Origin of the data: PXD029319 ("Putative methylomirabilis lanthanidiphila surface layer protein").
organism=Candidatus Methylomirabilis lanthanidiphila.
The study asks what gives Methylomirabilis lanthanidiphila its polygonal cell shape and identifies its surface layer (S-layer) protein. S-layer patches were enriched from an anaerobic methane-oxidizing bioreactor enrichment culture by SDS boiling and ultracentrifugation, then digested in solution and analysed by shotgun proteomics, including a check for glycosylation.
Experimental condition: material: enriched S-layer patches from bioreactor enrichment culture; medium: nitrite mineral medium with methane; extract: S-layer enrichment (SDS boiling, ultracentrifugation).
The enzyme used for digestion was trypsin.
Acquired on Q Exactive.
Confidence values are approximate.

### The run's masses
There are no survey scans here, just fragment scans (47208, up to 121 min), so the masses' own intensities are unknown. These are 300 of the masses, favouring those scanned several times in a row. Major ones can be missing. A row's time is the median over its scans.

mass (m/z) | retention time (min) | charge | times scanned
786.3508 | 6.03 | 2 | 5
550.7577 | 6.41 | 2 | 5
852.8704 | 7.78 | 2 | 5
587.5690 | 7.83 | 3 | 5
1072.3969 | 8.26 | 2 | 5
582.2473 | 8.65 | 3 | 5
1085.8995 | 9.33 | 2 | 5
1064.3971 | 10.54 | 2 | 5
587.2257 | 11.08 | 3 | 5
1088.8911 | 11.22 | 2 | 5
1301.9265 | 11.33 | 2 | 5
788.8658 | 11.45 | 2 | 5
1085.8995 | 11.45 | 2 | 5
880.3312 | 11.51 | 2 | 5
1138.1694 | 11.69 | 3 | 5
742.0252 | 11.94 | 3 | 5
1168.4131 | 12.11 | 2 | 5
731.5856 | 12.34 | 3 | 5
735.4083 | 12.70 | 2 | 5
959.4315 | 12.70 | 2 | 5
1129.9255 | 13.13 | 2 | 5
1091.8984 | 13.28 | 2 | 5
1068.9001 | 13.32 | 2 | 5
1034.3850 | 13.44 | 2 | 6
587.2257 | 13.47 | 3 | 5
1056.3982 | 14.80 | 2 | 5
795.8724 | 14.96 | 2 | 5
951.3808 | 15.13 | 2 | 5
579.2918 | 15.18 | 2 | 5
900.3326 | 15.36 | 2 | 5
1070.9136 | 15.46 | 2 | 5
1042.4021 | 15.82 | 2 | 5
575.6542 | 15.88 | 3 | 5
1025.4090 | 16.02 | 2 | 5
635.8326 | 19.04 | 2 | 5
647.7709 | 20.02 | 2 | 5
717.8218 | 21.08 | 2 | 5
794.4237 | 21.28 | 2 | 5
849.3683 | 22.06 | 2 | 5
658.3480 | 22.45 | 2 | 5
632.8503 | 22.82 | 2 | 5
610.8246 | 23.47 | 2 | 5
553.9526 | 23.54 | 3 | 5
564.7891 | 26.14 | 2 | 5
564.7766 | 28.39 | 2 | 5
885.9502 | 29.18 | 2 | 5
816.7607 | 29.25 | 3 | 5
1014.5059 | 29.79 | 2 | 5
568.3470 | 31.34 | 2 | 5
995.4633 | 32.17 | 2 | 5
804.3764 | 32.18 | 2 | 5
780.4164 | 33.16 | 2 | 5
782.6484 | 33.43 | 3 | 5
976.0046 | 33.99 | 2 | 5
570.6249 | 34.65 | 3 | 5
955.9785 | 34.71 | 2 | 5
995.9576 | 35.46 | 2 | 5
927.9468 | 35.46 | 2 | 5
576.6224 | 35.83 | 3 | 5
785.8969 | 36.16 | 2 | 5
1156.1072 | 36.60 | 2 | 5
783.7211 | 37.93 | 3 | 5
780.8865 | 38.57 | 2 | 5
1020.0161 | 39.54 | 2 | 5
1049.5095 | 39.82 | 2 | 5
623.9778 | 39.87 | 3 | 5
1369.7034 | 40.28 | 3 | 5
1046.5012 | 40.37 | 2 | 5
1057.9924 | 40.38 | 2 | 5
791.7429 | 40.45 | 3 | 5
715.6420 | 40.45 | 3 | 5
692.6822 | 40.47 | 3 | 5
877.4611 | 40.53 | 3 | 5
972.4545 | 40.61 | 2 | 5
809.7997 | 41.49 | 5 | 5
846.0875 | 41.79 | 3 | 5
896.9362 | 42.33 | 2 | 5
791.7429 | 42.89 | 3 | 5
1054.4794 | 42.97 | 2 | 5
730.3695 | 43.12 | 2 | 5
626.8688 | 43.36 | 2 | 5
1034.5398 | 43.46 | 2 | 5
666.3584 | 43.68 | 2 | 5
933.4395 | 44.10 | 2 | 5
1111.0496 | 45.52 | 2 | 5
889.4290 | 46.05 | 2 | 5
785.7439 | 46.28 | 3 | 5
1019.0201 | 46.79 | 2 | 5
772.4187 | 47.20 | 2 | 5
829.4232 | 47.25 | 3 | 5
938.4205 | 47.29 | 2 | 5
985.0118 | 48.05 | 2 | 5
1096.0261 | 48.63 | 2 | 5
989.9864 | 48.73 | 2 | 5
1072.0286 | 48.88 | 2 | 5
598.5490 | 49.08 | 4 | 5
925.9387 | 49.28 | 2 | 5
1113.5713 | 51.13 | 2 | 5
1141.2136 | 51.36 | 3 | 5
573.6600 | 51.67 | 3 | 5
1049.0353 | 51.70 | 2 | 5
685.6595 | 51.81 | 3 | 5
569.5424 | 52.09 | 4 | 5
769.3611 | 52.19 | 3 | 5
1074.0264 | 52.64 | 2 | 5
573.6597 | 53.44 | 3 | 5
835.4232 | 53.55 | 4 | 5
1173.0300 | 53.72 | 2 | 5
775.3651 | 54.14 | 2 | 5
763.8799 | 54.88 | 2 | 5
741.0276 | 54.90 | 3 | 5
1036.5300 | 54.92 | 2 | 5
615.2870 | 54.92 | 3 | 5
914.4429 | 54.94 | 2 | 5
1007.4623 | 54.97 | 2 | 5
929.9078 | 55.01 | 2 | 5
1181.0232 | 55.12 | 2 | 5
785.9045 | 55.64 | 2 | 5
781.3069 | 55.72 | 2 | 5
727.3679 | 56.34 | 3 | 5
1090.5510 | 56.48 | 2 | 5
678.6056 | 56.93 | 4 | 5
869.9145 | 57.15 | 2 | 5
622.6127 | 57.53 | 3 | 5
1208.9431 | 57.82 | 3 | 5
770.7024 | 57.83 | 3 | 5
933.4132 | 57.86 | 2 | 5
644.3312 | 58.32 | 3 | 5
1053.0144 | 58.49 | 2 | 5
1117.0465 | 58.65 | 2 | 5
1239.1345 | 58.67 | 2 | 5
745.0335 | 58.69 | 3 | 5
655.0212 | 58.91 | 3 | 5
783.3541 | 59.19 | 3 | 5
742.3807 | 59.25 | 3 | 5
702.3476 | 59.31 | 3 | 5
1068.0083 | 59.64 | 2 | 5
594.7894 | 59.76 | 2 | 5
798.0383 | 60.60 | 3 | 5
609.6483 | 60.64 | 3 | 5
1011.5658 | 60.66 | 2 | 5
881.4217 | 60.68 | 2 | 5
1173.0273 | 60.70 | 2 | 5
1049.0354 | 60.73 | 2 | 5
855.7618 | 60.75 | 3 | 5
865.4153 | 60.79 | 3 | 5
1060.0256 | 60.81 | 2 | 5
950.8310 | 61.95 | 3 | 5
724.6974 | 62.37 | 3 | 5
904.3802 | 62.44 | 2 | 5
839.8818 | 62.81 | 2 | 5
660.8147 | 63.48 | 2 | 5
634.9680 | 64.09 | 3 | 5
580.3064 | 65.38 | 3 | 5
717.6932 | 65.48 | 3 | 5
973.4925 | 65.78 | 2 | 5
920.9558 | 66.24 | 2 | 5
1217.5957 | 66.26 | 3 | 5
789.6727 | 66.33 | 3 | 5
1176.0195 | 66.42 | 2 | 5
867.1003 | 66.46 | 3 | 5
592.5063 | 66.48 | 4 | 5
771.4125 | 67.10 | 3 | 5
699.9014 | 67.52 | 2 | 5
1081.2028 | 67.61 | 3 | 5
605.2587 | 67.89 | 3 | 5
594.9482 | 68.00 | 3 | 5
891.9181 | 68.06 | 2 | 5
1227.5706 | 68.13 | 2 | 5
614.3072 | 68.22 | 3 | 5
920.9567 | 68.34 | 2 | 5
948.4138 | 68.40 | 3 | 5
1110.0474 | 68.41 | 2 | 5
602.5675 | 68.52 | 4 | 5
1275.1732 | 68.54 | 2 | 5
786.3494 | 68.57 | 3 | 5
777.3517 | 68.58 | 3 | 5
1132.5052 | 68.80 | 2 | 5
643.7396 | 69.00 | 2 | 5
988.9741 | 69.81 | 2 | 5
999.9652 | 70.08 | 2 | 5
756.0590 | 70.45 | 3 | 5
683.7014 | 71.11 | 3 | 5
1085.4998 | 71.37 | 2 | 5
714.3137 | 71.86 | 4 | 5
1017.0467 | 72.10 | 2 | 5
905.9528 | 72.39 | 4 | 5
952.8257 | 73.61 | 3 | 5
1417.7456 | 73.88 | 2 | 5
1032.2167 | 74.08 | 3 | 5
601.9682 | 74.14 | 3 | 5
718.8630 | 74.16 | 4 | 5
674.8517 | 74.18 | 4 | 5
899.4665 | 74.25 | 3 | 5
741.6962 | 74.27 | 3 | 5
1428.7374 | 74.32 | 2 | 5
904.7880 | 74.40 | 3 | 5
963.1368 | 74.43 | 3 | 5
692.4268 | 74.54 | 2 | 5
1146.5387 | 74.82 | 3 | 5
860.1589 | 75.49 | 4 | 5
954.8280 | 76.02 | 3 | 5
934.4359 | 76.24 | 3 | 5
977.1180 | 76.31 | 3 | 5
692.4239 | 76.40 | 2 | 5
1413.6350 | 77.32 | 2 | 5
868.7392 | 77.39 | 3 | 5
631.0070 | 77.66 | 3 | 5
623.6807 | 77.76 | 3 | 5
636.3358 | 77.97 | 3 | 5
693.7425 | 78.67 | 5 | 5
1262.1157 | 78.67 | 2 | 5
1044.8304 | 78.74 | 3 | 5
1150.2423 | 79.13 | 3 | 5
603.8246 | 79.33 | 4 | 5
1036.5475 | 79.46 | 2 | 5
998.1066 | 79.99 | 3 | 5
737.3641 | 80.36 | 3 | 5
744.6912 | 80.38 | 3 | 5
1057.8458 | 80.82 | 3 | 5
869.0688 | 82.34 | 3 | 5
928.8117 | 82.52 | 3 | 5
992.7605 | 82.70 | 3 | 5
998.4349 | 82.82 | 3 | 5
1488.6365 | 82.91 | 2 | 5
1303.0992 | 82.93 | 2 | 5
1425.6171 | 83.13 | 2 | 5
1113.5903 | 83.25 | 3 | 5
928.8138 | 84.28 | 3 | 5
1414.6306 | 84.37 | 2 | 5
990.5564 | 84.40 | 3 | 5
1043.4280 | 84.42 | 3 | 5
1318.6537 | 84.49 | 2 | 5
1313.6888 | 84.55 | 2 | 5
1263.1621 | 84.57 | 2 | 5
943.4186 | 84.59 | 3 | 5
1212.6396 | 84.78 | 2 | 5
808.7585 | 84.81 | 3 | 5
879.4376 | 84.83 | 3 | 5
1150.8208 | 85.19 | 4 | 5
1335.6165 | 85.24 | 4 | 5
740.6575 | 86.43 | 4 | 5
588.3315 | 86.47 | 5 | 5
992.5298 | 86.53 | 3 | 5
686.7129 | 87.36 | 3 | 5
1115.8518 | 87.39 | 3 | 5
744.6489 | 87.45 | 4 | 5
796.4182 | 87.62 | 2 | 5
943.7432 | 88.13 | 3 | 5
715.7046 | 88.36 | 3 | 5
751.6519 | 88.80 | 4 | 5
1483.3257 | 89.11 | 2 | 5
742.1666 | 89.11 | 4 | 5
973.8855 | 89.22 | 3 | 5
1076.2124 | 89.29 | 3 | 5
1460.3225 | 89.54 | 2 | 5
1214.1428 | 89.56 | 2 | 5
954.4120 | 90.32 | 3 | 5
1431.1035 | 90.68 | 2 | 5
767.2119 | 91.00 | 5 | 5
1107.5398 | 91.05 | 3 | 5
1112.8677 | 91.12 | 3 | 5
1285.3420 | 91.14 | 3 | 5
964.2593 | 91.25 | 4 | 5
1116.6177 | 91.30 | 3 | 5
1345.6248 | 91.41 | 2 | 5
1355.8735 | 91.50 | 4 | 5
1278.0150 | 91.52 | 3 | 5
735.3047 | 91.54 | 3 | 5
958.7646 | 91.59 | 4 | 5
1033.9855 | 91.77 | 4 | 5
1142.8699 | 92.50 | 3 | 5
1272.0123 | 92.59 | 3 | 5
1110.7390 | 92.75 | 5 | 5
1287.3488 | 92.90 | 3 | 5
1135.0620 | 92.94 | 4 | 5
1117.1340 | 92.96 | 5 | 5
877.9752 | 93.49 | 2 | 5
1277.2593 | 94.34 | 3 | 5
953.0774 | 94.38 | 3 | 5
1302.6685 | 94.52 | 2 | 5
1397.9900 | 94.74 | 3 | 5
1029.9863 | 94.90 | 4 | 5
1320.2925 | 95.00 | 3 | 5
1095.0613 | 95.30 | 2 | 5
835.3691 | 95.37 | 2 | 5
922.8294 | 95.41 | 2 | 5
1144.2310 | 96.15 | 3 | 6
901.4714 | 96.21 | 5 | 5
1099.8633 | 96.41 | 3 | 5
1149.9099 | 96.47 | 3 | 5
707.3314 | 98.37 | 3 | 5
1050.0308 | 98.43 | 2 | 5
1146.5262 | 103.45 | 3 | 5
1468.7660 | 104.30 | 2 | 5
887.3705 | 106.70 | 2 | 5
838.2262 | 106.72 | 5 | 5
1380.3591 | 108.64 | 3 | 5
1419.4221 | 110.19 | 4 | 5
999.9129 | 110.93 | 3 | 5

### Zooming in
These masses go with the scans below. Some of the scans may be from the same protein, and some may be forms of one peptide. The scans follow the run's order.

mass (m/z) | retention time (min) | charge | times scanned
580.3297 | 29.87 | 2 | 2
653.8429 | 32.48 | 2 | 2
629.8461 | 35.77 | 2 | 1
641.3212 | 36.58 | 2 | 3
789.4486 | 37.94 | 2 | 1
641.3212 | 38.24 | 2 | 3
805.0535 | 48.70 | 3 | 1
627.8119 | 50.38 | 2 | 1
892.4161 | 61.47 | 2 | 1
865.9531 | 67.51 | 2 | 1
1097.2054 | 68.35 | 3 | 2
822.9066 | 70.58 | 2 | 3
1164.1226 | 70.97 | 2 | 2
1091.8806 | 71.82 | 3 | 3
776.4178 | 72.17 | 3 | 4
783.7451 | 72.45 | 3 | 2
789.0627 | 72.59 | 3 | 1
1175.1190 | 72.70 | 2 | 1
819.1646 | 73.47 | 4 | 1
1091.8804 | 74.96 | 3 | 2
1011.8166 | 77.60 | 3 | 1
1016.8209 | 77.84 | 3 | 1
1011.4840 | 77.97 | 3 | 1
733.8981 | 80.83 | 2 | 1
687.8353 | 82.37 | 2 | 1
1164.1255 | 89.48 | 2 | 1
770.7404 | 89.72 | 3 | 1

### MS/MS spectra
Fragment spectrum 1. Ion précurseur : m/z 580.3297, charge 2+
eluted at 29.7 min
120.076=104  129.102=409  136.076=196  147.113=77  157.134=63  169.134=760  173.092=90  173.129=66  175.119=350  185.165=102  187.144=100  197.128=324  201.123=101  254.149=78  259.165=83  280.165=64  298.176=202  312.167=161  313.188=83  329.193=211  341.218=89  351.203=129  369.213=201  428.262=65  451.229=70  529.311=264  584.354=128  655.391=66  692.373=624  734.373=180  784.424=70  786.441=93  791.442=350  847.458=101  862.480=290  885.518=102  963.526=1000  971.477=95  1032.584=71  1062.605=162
Assignments: 175.12 is y1, 329.19 is y3, 428.26 is y4, 529.31 is y5, 692.37 is y6, 791.44 is y7, 862.48 is y8, 963.53 is y9, 197.13 is b2, 298.18 is b3, 369.21 is b4, 312.17 is y3-NH3, 280.17 is b3-H2O, 351.20 is b4-H2O, 169.13 is a2, 341.22 is a4, 173.09 is int TA, 173.13 is int VT-CO, 201.12 is int VT, 254.15 is int VPG, 136.08 is imm. Y
Peptide call: PVTAVYTVPGR
ID confidence: firm, 99%
From: Methane monooxygenase (MELA_02441, A0A564ZMG2)

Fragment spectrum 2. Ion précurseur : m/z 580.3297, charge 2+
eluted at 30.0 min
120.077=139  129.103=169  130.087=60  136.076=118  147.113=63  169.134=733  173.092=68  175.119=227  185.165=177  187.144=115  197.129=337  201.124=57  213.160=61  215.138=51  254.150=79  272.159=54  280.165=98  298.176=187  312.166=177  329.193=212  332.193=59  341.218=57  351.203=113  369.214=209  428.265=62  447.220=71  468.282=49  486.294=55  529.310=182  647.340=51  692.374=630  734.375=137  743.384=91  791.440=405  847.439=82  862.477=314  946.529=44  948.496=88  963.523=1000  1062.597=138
Same precursor as scan 1 and at about the same time. Shared peaks include that scan's y1, y3, y4, y5, y6, y7, y8 and y9.
Assignments: 175.12 is y1, 329.19 is y3, 428.27 is y4, 529.31 is y5, 692.37 is y6, 791.44 is y7, 862.48 is y8, 963.52 is y9, 1062.60 is y10, 197.13 is b2, 298.18 is b3, 369.21 is b4, 468.28 is b5, 312.17 is y3-NH3, 280.17 is b3-H2O, 351.20 is b4-H2O, 169.13 is a2, 341.22 is a4, 173.09 is int TA, 201.12 is int VT, 254.15 is int VPG, 272.16 is int VTA, 136.08 is imm. Y
Peptide call: PVTAVYTVPGR
ID confidence: firm, 99%
From: Methane monooxygenase (MELA_02441, A0A564ZMG2)

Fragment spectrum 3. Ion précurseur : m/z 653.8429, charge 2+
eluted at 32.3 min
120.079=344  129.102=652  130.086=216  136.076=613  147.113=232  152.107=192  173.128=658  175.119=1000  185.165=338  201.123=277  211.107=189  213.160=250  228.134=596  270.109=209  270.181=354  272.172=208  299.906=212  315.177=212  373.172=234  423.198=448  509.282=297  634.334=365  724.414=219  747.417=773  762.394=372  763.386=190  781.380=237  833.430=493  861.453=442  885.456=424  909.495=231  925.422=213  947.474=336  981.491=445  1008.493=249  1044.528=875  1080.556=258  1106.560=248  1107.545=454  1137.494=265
Assignments: no assignments
Peptide call: not identified

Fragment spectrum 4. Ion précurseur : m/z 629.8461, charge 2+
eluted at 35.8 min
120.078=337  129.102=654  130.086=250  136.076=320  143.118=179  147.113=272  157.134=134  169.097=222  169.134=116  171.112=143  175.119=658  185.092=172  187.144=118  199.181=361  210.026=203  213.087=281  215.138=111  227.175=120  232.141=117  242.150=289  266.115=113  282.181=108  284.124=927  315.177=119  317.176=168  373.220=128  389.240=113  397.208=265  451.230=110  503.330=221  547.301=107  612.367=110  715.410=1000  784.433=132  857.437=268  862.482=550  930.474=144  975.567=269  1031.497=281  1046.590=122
Assignments: 147.11 is y1, 503.33 is y4, 715.41 is y6, 862.48 is y7, 975.57 is y8, 1046.59 is y9, 213.09 is b2, 284.12 is b3, 397.21 is b4, 129.10 is y1-H2O, 130.09 is y1-NH3, 266.12 is b3-H2O, 185.09 is a2, 169.10 is int PA, 282.18 is int PAL
Peptide call: DPALFPDSRLK
ID confidence: firm, 98%
From: Methane monooxygenase (MELA_02441, A0A564ZMG2)

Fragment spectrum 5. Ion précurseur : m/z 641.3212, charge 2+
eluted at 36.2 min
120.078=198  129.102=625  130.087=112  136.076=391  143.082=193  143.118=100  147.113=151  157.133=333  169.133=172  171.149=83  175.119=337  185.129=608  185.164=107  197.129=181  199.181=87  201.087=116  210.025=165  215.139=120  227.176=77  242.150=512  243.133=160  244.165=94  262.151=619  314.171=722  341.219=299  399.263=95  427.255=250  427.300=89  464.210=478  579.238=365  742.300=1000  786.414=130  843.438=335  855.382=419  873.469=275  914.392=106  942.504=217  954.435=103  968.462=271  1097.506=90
Assignments: 175.12 is y1, 262.15 is y2, 464.21 is y4, 579.24 is y5, 742.30 is y6, 855.38 is y7, 968.46 is y8, 1097.51 is y9, 185.13 is b2, 314.17 is b3, 427.26 is b4, 157.13 is a2, 399.26 is a4, 199.18 is int LI-CO, 201.09 is int AE, 215.14 is int EL-CO, 227.18 is int LI, 243.13 is int EL, 136.08 is imm. Y
Peptide call: LAELIYDSDSR
ID confidence: firm, 99%
From: Methane monooxygenase (MELA_02441, A0A564ZMG2)

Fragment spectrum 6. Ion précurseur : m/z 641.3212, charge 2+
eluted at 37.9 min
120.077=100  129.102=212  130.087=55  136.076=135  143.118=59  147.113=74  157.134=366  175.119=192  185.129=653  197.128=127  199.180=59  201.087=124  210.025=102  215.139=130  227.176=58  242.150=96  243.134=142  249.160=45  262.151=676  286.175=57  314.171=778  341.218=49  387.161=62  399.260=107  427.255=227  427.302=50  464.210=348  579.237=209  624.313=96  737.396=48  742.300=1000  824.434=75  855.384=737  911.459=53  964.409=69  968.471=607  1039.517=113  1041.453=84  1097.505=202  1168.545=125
Same precursor as scan 5, but 2 min later. The peaks in common include that scan's y1, y2, y4, y5, y6, y7, y8 and y9.
Assignments: 175.12 is y1, 262.15 is y2, 464.21 is y4, 579.24 is y5, 742.30 is y6, 855.38 is y7, 968.47 is y8, 1097.51 is y9, 1168.55 is y10, 185.13 is b2, 314.17 is b3, 427.26 is b4, 157.13 is a2, 286.18 is a3, 399.26 is a4, 199.18 is int LI-CO, 201.09 is int AE, 215.14 is int EL-CO, 227.18 is int LI, 243.13 is int EL, 136.08 is imm. Y
Peptide call: LAELIYDSDSR
ID confidence: firm, 99%
From: Methane monooxygenase (MELA_02441, A0A564ZMG2)

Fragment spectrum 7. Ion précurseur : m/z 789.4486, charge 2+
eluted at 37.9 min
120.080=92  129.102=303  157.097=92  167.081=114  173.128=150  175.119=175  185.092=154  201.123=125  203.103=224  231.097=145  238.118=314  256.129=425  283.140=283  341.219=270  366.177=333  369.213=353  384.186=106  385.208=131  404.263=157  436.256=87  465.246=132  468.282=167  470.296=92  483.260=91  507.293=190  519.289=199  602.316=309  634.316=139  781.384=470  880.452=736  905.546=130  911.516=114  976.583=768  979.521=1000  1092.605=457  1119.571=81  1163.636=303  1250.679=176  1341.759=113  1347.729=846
Assignments: 602.32 is y6, 470.30 is b4, 905.55 is b9, 976.58 is b10, 201.12 is y2-H2O, 1341.76 is b14-H2O
Peptide call: IKVEPAGPIAPGQTVT
ID confidence: tentative, 60%
From: Methane monooxygenase (MELA_02441, A0A564ZMG2), if the peptide is right

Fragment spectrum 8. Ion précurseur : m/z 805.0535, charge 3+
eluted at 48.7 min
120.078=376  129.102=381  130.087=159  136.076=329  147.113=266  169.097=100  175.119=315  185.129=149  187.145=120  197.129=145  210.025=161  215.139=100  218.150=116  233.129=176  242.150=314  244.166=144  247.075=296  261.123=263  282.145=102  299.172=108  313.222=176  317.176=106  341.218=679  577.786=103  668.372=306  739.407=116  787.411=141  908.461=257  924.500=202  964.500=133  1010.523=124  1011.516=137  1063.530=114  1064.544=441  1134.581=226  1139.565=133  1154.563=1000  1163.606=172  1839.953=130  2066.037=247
Assignments: 147.11 is y1, 1839.95 is y16, 2066.04 is y18, 247.08 is b2, 129.10 is y1-H2O, 130.09 is y1-NH3, 136.08 is imm. Y
Peptide call: MDTPELRPTTDFTPYAHATVK, carrying a sodium ion in place of a proton (+21.982 Da) at an undetermined site
ID confidence: tentative, 40%
From: Methane monooxygenase (MELA_02441, A0A564ZMG2), if the peptide is right

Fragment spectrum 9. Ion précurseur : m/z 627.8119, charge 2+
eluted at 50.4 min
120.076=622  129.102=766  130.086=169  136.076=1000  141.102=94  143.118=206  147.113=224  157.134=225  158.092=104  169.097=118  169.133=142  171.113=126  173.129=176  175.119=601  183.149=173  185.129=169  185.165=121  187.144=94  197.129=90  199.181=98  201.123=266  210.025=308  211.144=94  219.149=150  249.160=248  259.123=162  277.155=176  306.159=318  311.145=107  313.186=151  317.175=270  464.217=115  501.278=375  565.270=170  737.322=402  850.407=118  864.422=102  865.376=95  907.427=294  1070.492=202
Assignments: 175.12 is y1, 565.27 is y5, 737.32 is y7, 850.41 is y8, 907.43 is y9, 1070.49 is y10, 185.13 is b2, 158.09 is y1-NH3, 157.13 is a2, 136.08 is imm. Y
Peptide call: LAYGIGDFEGGR
ID confidence: firm, 99%
From: Apolipoprotein N-acyltransferase (lnt, A0A564ZIS8)

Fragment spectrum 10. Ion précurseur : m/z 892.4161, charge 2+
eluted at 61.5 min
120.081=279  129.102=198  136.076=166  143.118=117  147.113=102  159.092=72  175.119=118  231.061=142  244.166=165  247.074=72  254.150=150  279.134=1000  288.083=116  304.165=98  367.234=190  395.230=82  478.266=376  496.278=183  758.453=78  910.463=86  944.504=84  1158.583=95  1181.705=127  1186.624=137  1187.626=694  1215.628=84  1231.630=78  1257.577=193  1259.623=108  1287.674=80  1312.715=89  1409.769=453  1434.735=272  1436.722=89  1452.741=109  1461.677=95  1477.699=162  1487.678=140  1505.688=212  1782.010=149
Assignments: 279.13 is y2, 1436.72 is y12, 247.07 is b2, 1257.58 is b11, 1505.69 is b13, 1487.68 is b13-H2O, 1477.70 is a13, 120.08 is imm. F, 136.08 is imm. Y
Peptide call: MDTPELRPTTDFTPY
ID confidence: fair, 70%
From: Methane monooxygenase (MELA_02441, A0A564ZMG2), if the peptide is right

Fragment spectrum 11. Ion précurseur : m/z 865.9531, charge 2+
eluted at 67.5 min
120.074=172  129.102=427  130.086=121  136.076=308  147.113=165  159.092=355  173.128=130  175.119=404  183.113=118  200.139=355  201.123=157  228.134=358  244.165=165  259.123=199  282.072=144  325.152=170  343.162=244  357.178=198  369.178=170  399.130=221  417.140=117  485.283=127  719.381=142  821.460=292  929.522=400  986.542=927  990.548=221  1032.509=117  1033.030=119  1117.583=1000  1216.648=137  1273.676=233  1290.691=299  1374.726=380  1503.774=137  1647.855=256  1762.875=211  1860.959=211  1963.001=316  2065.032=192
Assignments: no assignments
Peptide call: not identified

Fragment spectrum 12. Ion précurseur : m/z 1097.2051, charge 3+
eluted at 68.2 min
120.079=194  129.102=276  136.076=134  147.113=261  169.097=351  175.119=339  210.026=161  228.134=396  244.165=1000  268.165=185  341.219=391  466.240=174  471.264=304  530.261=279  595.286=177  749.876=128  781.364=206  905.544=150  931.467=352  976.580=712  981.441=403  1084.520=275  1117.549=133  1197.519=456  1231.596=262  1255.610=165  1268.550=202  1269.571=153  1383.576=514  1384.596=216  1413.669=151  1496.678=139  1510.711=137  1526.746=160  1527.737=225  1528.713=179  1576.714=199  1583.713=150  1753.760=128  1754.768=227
Assignments: 175.12 is y1, 466.24 is y3, 595.29 is y4, 781.36 is y5, 981.44 is y7, 1197.52 is y9, 1268.55 is y10, 1383.58 is y11, 1496.68 is y12, 1583.71 is y13, 905.54 is b9, 976.58 is b10, 268.17 is int GPI, 136.08 is imm. Y
Peptide call: IKVEPAGPIAPGQTVTM[+15.9949]SIDATDAEWEYQR
ID confidence: good, 85%
Could also be: IKVEPAGPIAP[+15.9949]GQTVTMSIDATDAEWEYQR, speculative, 5%
The fragments leave the site open.
From: Methane monooxygenase (MELA_02441, A0A564ZMG2)

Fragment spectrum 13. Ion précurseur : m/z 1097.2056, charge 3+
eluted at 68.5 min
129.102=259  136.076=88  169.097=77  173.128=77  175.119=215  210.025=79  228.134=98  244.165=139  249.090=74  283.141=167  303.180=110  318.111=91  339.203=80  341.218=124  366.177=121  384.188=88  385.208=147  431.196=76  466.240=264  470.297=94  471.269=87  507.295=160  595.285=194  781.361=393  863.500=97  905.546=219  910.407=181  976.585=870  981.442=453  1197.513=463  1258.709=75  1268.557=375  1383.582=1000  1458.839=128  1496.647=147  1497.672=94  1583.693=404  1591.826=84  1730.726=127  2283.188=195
Same precursor as scan 12 and at about the same time. Shared peaks include scan 12's y4, y5, y7, y9, y10, y11, y12 and y13.
Assignments: 175.12 is y1, 303.18 is y2, 466.24 is y3, 595.29 is y4, 781.36 is y5, 910.41 is y6, 981.44 is y7, 1197.51 is y9, 1268.56 is y10, 1383.58 is y11, 1496.65 is y12, 1583.69 is y13, 1730.73 is y14, 470.30 is b4, 905.55 is b9, 976.59 is b10, 1258.71 is b13, 1458.84 is b15, 339.20 is b7-H2O++, 169.10 is int PA, 249.09 is int TM[+15.9949], 283.14 is int PGQ, 384.19 is int PGQT, 507.30 is int PAGPIA, 136.08 is imm. Y
Peptide call: IKVEPAGPIAPGQTVTM[+15.9949]SIDATDAEWEYQR
ID confidence: firm, 99%
From: Methane monooxygenase (MELA_02441, A0A564ZMG2)

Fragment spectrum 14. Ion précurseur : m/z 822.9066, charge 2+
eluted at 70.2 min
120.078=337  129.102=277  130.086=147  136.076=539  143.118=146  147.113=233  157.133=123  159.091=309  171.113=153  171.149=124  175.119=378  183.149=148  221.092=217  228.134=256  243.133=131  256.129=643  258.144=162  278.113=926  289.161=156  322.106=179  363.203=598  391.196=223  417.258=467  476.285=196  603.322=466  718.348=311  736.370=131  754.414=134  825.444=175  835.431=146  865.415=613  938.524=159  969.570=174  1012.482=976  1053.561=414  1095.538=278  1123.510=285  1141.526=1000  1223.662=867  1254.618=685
Assignments: 175.12 is y1, 289.16 is y2, 417.26 is y3, 603.32 is y5, 718.35 is y6, 865.42 is y7, 1012.48 is y8, 1141.53 is y9, 1254.62 is y10, 221.09 is b2, 278.11 is b3, 391.20 is b4, 1123.51 is y9-H2O, 363.20 is a4, 143.12 is int GL-CO, 171.11 is int GL, 228.13 is int GGL, 243.13 is int LE, 136.08 is imm. Y
Peptide call: YGGLLEFFDADKNR
ID confidence: firm, 99%
From: Methane monooxygenase (MELA_02441, A0A564ZMG2)

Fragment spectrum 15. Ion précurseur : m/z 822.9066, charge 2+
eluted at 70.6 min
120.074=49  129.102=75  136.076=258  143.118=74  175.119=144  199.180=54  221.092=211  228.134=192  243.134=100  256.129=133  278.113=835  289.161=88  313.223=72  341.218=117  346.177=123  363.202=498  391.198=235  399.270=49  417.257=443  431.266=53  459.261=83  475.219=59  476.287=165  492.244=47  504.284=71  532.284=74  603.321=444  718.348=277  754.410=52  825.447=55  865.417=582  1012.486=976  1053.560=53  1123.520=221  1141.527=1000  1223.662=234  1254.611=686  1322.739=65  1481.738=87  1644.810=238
Same precursor as scan 14 and at about the same time. Recurring here: that scan's y2, y3, y5, y6, y7, y8, y9 and y10.
Assignments: 175.12 is y1, 289.16 is y2, 417.26 is y3, 532.28 is y4, 603.32 is y5, 718.35 is y6, 865.42 is y7, 1012.49 is y8, 1141.53 is y9, 1254.61 is y10, 1481.74 is y13, 221.09 is b2, 278.11 is b3, 391.20 is b4, 504.28 is b5, 1123.52 is y9-H2O, 363.20 is a4, 476.29 is a5, 1644.81 is prec, 228.13 is int GGL, 243.13 is int LE, 341.22 is int GGLL, 136.08 is imm. Y
Peptide call: YGGLLEFFDADKNR
ID confidence: firm, 99%
From: Methane monooxygenase (MELA_02441, A0A564ZMG2)

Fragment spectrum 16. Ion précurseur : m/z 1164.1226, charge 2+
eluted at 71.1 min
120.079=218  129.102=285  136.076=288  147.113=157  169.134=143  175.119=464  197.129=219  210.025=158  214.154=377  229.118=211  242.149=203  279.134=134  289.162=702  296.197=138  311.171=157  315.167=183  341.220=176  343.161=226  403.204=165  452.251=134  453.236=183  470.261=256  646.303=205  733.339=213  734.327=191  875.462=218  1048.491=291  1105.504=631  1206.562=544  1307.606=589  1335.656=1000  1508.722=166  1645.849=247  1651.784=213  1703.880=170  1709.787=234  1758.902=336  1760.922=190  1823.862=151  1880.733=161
Assignments: 147.11 is y1, 875.46 is y11, 1335.66 is y15, 1758.90 is y20, 242.15 is b2, 341.22 is b3, 470.26 is b4, 129.10 is y1-H2O, 452.25 is b4-H2O, 453.24 is b4-NH3, 214.15 is a2, 311.17 is int VGGP, 315.17 is int LSGG, 343.16 is int EVGG, 120.08 is imm. F
Peptide call: QIVEVGGPVIPSFEGGATALSGGGK
ID confidence: good, 90%
From: Methane monooxygenase (MELA_02441, A0A564ZMG2)

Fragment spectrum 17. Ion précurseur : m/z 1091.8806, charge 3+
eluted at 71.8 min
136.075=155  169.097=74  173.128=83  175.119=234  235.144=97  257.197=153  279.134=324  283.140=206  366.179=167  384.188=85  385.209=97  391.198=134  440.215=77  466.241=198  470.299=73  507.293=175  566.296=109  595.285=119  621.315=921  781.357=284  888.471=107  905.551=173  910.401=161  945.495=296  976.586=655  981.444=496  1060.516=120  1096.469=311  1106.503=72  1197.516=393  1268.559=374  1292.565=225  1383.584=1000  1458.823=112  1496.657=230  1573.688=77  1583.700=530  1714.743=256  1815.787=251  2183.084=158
Against scan 12, the neutral mass is about 15.97 Da lighter. The peaks in common include scan 12's y4, y5, y7, y9, y10, y11, y12 and y13.
Assignments: 175.12 is y1, 466.24 is y3, 595.29 is y4, 781.36 is y5, 910.40 is y6, 981.44 is y7, 1096.47 is y8, 1197.52 is y9, 1268.56 is y10, 1383.58 is y11, 1496.66 is y12, 1583.70 is y13, 1714.74 is y14, 1815.79 is y15, 470.30 is b4, 905.55 is b9, 976.59 is b10, 1458.82 is b15, 169.10 is int PA, 283.14 is int PGQ, 384.19 is int PGQT, 507.29 is int PAGPIA, 136.08 is imm. Y
Peptide call: IKVEPAGPIAPGQTVTMSIDATDAEWEYQR
ID confidence: firm, 99%
From: Methane monooxygenase (MELA_02441, A0A564ZMG2)

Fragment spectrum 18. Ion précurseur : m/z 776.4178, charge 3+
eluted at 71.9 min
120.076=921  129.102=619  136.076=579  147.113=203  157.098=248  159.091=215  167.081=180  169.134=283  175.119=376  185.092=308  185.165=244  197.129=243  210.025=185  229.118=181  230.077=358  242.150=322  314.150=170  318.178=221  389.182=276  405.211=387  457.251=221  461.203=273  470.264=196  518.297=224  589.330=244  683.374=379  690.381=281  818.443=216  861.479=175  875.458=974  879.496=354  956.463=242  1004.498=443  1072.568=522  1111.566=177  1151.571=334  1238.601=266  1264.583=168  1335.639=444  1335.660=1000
The same neutral mass as scan 16, in a different charge state. Shared peaks include that scan's b2, b4, y1, y11 and y15.
Assignments: 147.11 is y1, 318.18 is y4, 405.21 is y5, 518.30 is y6, 589.33 is y7, 690.38 is y8, 818.44 is y10, 875.46 is y11, 1004.50 is y12, 1151.57 is y13, 1238.60 is y14, 1335.66 is y15, 242.15 is b2, 470.26 is b4, 683.37 is b7, 879.50 is b9, 129.10 is y1-H2O, 861.48 is b9-H2O, 157.10 is int VG, 167.08 is int PS-H2O, 169.13 is int PV-CO, 185.09 is int PS, 197.13 is int PV, 229.12 is int VE, 461.20 is int PSFE
Peptide call: QIVEVGGPVIPSFEGGATALSGGGK
ID confidence: firm, 99%
From: Methane monooxygenase (MELA_02441, A0A564ZMG2)

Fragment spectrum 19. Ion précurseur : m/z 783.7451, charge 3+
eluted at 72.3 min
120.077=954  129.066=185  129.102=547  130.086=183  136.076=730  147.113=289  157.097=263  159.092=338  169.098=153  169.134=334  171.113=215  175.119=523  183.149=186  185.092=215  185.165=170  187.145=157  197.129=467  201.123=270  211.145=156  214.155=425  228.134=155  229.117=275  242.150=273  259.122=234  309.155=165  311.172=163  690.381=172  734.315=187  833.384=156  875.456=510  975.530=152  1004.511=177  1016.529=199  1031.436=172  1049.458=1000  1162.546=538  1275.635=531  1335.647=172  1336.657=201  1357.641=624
Assignments: 147.11 is y1, 690.38 is y8, 875.46 is y11, 1357.64 is y15, 242.15 is b2, 129.10 is y1-H2O, 130.09 is y1-NH3, 214.16 is a2
Peptide call: QIVEVGGPVIPSFEGGATALSGGGK, carrying a sodium ion in place of a proton (+21.982 Da) at an undetermined site
ID confidence: tentative, 40%
From: Methane monooxygenase (MELA_02441, A0A564ZMG2), if the peptide is right

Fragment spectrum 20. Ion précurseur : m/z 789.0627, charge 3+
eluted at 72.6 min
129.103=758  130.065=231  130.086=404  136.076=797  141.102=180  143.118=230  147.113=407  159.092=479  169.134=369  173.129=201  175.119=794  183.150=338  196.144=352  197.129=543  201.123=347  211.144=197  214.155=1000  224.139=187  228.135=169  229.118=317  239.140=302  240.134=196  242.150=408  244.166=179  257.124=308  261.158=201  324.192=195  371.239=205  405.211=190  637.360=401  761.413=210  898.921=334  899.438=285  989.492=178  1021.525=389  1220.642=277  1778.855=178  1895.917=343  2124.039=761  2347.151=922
Assignments: 147.11 is y1, 261.16 is y3, 405.21 is y5, 761.41 is y9, 898.92 is y20++, 1895.92 is y21, 2124.04 is y23, 242.15 is b2, 129.10 is y1-H2O, 130.09 is y1-NH3, 1778.86 is y20-H2O, 224.14 is b2-H2O, 324.19 is b3-NH3, 214.16 is a2
Peptide call: QIVEVGGPVIPSFEGGATALSGGGK with a calcium ion in place of two protons (+37.947 Da); the site is not settled
ID confidence: tentative, 40%
From: Methane monooxygenase (MELA_02441, A0A564ZMG2), if the peptide is right

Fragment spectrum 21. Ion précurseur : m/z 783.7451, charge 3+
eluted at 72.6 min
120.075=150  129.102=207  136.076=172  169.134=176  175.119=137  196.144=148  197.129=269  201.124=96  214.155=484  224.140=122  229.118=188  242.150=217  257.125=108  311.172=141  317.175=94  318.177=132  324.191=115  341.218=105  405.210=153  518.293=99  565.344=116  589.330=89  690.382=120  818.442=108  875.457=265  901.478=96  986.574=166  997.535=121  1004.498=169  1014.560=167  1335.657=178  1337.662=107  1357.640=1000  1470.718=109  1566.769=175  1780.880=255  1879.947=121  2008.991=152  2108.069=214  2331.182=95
Assignments: no assignments
Peptide call: unidentified

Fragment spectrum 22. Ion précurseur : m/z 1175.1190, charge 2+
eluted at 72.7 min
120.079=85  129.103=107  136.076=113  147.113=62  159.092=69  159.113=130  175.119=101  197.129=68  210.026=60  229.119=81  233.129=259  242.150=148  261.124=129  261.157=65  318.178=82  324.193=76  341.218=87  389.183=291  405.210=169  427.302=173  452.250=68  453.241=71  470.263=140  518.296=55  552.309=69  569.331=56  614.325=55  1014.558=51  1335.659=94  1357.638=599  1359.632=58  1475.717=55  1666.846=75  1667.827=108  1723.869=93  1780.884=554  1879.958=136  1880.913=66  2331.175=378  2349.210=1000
Against scan 18, the neutral mass is about 21.99 Da heavier. Recurring here: scan 18's b2, b4, y1, y4, y5 and y6. Moved by the same mass: that scan's y15 to 1357.64.
Assignments: 147.11 is y1, 261.16 is y3, 318.18 is y4, 405.21 is y5, 518.30 is y6, 1357.64 is y15, 1666.85 is y18, 1723.87 is y19, 1780.88 is y20, 1879.96 is y21, 242.15 is b2, 341.22 is b3, 470.26 is b4, 569.33 is b5, 129.10 is y1-H2O, 324.19 is b3-NH3, 452.25 is b4-H2O, 552.31 is b5-NH3, 2349.21 is prec, 197.13 is int PV, 229.12 is int VE, 120.08 is imm. F
Peptide call: QIVEVGGPVIPSFEGGATALSGGGK and a sodium ion in place of a proton (+21.982 Da), position not fixed by the fragments
ID confidence: good, 90%
From: Methane monooxygenase (MELA_02441, A0A564ZMG2)

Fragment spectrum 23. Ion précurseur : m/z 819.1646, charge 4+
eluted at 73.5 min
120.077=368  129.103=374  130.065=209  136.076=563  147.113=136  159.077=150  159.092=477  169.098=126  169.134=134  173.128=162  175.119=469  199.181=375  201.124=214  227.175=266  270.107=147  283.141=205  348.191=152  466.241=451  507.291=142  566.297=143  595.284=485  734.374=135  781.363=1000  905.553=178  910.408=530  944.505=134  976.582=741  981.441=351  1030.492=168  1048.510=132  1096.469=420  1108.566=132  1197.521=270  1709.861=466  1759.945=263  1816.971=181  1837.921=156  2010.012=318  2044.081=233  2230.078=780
The same neutral mass as scan 17, in a different charge state, but 2 min later. The peaks in common include that scan's y1, y3, y4, y5, y6, y7, y8 and y9.
Assignments: 175.12 is y1, 466.24 is y3, 595.28 is y4, 781.36 is y5, 910.41 is y6, 981.44 is y7, 1096.47 is y8, 1197.52 is y9, 905.55 is b9, 976.58 is b10, 1759.95 is b18-H2O, 169.10 is int PA, 173.13 is int TV-CO, 201.12 is int TV, 283.14 is int PGQ, 507.29 is int PAGPIA, 136.08 is imm. Y, 159.09 is imm. W
Peptide call: IKVEPAGPIAPGQTVTMSIDATDAEWEYQR
ID confidence: good, 90%
From: Methane monooxygenase (MELA_02441, A0A564ZMG2)

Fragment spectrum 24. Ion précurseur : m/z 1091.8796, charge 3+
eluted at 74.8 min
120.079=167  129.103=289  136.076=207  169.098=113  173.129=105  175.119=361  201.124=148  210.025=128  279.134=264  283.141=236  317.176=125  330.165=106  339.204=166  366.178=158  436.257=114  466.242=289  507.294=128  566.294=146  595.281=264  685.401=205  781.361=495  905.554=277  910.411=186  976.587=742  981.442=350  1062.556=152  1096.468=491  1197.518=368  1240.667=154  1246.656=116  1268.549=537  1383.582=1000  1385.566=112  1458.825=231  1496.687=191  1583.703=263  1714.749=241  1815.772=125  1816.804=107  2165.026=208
Same precursor as scan 17, but 3 min later. The peaks in common include scan 17's y8, y9, y10, y11, y12, y13, y14 and y15.
Assignments: 175.12 is y1, 466.24 is y3, 595.28 is y4, 781.36 is y5, 910.41 is y6, 981.44 is y7, 1096.47 is y8, 1197.52 is y9, 1268.55 is y10, 1383.58 is y11, 1496.69 is y12, 1583.70 is y13, 1714.75 is y14, 1815.77 is y15, 905.55 is b9, 976.59 is b10, 1458.83 is b15, 339.20 is b7-H2O++, 169.10 is int PA, 173.13 is int TV-CO, 201.12 is int TV, 283.14 is int PGQ, 436.26 is int PAGPI, 507.29 is int PAGPIA, 136.08 is imm. Y
Peptide call: IKVEPAGPIAPGQTVTMSIDATDAEWEYQR
ID confidence: firm, 98%
From: Methane monooxygenase (MELA_02441, A0A564ZMG2)

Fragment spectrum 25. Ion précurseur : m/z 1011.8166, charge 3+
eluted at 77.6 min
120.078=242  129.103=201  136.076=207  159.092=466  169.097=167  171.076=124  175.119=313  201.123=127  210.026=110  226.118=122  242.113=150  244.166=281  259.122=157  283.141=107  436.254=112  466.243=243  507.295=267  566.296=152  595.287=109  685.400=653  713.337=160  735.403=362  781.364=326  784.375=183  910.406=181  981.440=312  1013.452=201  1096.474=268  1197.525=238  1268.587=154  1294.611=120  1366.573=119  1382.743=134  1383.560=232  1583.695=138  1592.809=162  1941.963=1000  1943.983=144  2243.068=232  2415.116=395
Assignments: 175.12 is y1, 466.24 is y3, 595.29 is y4, 781.36 is y5, 910.41 is y6, 981.44 is y7, 1096.47 is y8, 1197.53 is y9, 1383.56 is y11, 1583.70 is y13, 735.40 is b8, 1366.57 is y11-NH3, 201.12 is a2, 226.12 is int PAG, 283.14 is int PGQ, 436.25 is int PAGPI, 507.30 is int PAGPIA, 136.08 is imm. Y, 159.09 is imm. W
Peptide call: VEPAGPIAPGQTVTMSIDATDAEWEYQR selected as M+1
ID confidence: good, 85%
Could also be: VEPAGPIAPGQ[+0.9840]TVTMSIDATDAEWEYQR, speculative, 5%
A deamidated peptide is hard to tell from a heavier isotope of the unmodified one.
From: Methane monooxygenase (MELA_02441, A0A564ZMG2)

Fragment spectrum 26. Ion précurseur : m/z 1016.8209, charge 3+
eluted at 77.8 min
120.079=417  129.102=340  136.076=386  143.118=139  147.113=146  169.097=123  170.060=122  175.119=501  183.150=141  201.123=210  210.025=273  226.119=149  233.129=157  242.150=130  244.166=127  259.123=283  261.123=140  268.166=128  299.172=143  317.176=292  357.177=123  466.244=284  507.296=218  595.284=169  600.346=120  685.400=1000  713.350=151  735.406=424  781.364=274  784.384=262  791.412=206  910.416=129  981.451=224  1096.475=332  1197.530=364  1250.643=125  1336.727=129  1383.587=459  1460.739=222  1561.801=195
Relative to scan 12, this peptide measures about 241.15 Da lighter. Recurring here: scan 12's y1, y3, y4, y5, y7, y9 and y11.
Assignments: 175.12 is y1, 466.24 is y3, 595.28 is y4, 781.36 is y5, 910.42 is y6, 981.45 is y7, 1096.48 is y8, 1197.53 is y9, 1383.59 is y11, 735.41 is b8, 201.12 is a2, 226.12 is int PAG, 268.17 is int GPI, 507.30 is int PAGPIA, 136.08 is imm. Y
Peptide call: VEPAGPIAPGQTVTM[+15.9949]SIDATDAEWEYQR
ID confidence: good, 85%
From: Methane monooxygenase (MELA_02441, A0A564ZMG2)

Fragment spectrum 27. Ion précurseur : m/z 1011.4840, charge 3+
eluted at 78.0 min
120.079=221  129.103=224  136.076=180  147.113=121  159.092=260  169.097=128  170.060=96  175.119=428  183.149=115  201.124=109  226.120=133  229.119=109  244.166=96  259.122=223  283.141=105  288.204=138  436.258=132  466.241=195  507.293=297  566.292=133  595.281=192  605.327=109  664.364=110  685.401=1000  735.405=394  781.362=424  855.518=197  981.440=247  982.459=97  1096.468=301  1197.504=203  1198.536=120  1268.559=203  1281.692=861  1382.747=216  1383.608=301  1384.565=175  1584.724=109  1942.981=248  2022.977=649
Relative to scan 26, this peptide measures about 16.01 Da lighter. Recurring here: scan 26's b8, y1, y3, y4, y5, y7, y8 and y9.
Assignments: 175.12 is y1, 466.24 is y3, 595.28 is y4, 781.36 is y5, 981.44 is y7, 1096.47 is y8, 1197.50 is y9, 1268.56 is y10, 229.12 is b2, 664.36 is b7, 735.41 is b8, 201.12 is a2, 226.12 is int PAG, 283.14 is int PGQ, 436.26 is int PAGPI, 507.29 is int PAGPIA, 136.08 is imm. Y, 159.09 is imm. W
Peptide call: VEPAGPIAPGQTVTMSIDATDAEWEYQR
ID confidence: good, 90%
From: Methane monooxygenase (MELA_02441, A0A564ZMG2)

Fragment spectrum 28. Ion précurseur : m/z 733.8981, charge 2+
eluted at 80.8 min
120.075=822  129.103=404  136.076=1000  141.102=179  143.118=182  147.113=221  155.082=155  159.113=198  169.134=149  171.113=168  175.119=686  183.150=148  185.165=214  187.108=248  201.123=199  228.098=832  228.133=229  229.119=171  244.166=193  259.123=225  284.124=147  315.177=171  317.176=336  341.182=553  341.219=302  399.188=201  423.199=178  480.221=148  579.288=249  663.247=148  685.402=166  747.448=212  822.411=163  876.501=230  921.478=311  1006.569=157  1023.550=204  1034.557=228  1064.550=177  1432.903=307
Assignments: 228.13 is b3, 480.22 is b5, 579.29 is b6, 822.41 is b8, 921.48 is b9, 1034.56 is b10, 1006.57 is a10
Peptide call: GAVHDVKDVLDSVL
ID confidence: fair, 80%
From: Dermcidin (DCD, P81605, Homo sapiens), a common contaminant, if the peptide is right

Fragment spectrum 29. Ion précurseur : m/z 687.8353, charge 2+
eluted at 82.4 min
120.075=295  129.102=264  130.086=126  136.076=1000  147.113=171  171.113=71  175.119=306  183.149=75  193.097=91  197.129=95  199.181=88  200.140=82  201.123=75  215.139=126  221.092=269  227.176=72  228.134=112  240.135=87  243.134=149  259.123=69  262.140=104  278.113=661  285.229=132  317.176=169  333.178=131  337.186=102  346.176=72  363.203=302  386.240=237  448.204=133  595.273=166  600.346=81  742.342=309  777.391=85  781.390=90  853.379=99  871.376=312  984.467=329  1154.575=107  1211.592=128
Against scan 14, this peptide measures about 270.14 Da lighter. Shared peaks include that scan's b2 and b3. Shifted by that mass: that scan's y3 to 147.11 (y1 here), y5 to 333.18 (y3 here), y6 to 448.20 (y4 here), y7 to 595.27 (y5 here), y8 to 742.34 (y6 here).
Assignments: 147.11 is y1, 262.14 is y2, 333.18 is y3, 448.20 is y4, 595.27 is y5, 742.34 is y6, 871.38 is y7, 984.47 is y8, 1154.58 is y10, 1211.59 is y11, 221.09 is b2, 278.11 is b3, 129.10 is y1-H2O, 130.09 is y1-NH3, 853.38 is y7-H2O, 193.10 is a2, 171.11 is int GL, 199.18 is int LL-CO, 215.14 is int LE-CO, 227.18 is int LL, 228.13 is int GGL, 243.13 is int LE, 136.08 is imm. Y
Peptide call: YGGLLEFFDADK
ID confidence: firm, 99%
From: Methane monooxygenase (MELA_02441, A0A564ZMG2)

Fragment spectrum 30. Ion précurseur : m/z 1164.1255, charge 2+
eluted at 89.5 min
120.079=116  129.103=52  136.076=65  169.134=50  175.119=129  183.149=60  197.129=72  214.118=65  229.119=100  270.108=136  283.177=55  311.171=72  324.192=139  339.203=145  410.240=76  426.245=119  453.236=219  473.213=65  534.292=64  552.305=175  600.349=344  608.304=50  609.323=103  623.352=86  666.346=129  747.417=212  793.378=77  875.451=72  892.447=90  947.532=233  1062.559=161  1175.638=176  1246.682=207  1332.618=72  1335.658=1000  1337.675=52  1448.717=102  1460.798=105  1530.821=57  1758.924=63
The same precursor as scan 16, but 18 min later. Recurring here: scan 16's y11, y15 and y20.
Assignments: 875.45 is y11, 1335.66 is y15, 1448.72 is y16, 1758.92 is y20, 129.10 is y1-H2O, 324.19 is b3-NH3, 453.24 is b4-NH3, 552.31 is b5-NH3, 609.32 is b6-NH3, 666.35 is b7-NH3, 214.12 is int VGG, 311.17 is int VGGP, 120.08 is imm. F
Peptide call: QIVEVGGPVIPSFEGGATALSGGGK
ID confidence: tentative, 60%
From: Methane monooxygenase (MELA_02441, A0A564ZMG2), if the peptide is right

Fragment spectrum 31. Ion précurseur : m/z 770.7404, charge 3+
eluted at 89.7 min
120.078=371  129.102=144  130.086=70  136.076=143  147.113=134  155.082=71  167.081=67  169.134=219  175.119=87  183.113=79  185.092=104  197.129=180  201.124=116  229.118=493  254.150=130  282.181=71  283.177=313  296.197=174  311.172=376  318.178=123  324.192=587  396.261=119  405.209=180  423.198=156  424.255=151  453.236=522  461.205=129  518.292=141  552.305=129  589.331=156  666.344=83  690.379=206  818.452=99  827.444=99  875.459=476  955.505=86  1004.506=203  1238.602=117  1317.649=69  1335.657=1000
Compared with scan 16, this peptide measures about 17.03 Da lighter. The peaks in common include scan 16's y1, y11 and y15. Moved by the same mass: that scan's b3 to 324.19, b4 to 453.24.
Assignments: 147.11 is y1, 318.18 is y4, 405.21 is y5, 518.29 is y6, 589.33 is y7, 690.38 is y8, 875.46 is y11, 1004.51 is y12, 1238.60 is y14, 1335.66 is y15, 324.19 is b3, 453.24 is b4, 552.31 is b5, 666.34 is b7, 129.10 is y1-H2O, 130.09 is y1-NH3, 1317.65 is y15-H2O, 197.13 is a2, 296.20 is a3, 155.08 is int GP, 167.08 is int PS-H2O, 183.11 is int LS-H2O, 185.09 is int PS, 201.12 is int LS, 229.12 is int VE, 254.15 is int GPV, 311.17 is int VGGP, 461.21 is int PSFE
Peptide call: [-17.0265]-QIVEVGGPVIPSFEGGATALSGGGK
ID confidence: firm, 99%
From: Methane monooxygenase (MELA_02441, A0A564ZMG2)

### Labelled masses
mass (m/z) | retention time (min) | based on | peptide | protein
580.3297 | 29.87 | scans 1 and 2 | PVTAVYTVPGR | Methane monooxygenase (A0A564ZMG2)
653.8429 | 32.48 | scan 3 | unlabelled | -
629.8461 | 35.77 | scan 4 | DPALFPDSRLK | Methane monooxygenase (A0A564ZMG2)
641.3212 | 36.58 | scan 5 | LAELIYDSDSR | Methane monooxygenase (A0A564ZMG2)
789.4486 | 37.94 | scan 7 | IKVEPAGPIAPGQTVT (uncertain) | Methane monooxygenase (A0A564ZMG2), if the peptide is right
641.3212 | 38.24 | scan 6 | LAELIYDSDSR | Methane monooxygenase (A0A564ZMG2)
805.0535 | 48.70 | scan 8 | MDTPELRPTTDFTPYAHATVK with a sodium ion in place of a proton (+21.982 Da) (unlocalised) (only a guess) | Methane monooxygenase (A0A564ZMG2), if the peptide is right
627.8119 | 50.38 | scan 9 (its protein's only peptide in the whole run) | LAYGIGDFEGGR | lnt (rests on one peptide)
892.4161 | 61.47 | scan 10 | MDTPELRPTTDFTPY (uncertain) | Methane monooxygenase (A0A564ZMG2), if the peptide is right
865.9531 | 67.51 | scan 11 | unlabelled | -
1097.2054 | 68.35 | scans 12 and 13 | IKVEPAGPIAPGQTVTM[+15.9949]SIDATDAEWEYQR | Methane monooxygenase (A0A564ZMG2)
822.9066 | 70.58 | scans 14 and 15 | YGGLLEFFDADKNR | Methane monooxygenase (A0A564ZMG2)
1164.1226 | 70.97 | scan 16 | QIVEVGGPVIPSFEGGATALSGGGK | Methane monooxygenase (A0A564ZMG2)
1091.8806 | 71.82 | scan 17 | IKVEPAGPIAPGQTVTMSIDATDAEWEYQR | Methane monooxygenase (A0A564ZMG2)
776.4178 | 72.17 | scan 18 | QIVEVGGPVIPSFEGGATALSGGGK | Methane monooxygenase (A0A564ZMG2)
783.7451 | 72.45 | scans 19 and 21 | QIVEVGGPVIPSFEGGATALSGGGK and a sodium ion in place of a proton (+21.982 Da), position not fixed by the fragments (only a guess) | Methane monooxygenase (A0A564ZMG2), if the peptide is right
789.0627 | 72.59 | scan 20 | QIVEVGGPVIPSFEGGATALSGGGK + a calcium ion in place of two protons (+37.947 Da) (site open) (only a guess) | Methane monooxygenase (A0A564ZMG2), if the peptide is right
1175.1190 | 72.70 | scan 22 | QIVEVGGPVIPSFEGGATALSGGGK and a sodium ion in place of a proton (+21.982 Da), position not fixed by the fragments | Methane monooxygenase (A0A564ZMG2)
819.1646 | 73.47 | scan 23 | IKVEPAGPIAPGQTVTMSIDATDAEWEYQR | Methane monooxygenase (A0A564ZMG2)
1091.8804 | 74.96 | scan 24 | IKVEPAGPIAPGQTVTMSIDATDAEWEYQR | Methane monooxygenase (A0A564ZMG2)
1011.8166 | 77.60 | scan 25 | VEPAGPIAPGQTVTMSIDATDAEWEYQR selected as M+1 | Methane monooxygenase (A0A564ZMG2)
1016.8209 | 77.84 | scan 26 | VEPAGPIAPGQTVTM[+15.9949]SIDATDAEWEYQR | Methane monooxygenase (A0A564ZMG2)
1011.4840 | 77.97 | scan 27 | VEPAGPIAPGQTVTMSIDATDAEWEYQR | Methane monooxygenase (A0A564ZMG2)
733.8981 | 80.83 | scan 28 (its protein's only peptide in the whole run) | GAVHDVKDVLDSVL (uncertain) | DCD of Homo sapiens, a contaminant, if the peptide is right (rests on one peptide)
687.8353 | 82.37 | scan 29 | YGGLLEFFDADK | Methane monooxygenase (A0A564ZMG2)
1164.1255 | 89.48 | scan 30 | QIVEVGGPVIPSFEGGATALSGGGK (uncertain) | Methane monooxygenase (A0A564ZMG2), if the peptide is right
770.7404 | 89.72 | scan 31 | [-17.0265]-QIVEVGGPVIPSFEGGATALSGGGK | Methane monooxygenase (A0A564ZMG2)

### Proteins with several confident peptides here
- Scans 1, 2, 4, 5, 6, 12, 13, 14, 15, 16, 17, 18, 22, 23, 24, 25, 26, 27, 29 and 31: 8 peptides of Methane monooxygenase (MELA_02441, A0A564ZMG2). These scans cover residues 285-295 and 325-415 of its 423 residues. Scans 7, 8, 10, 19, 20 and 30 may belong here too.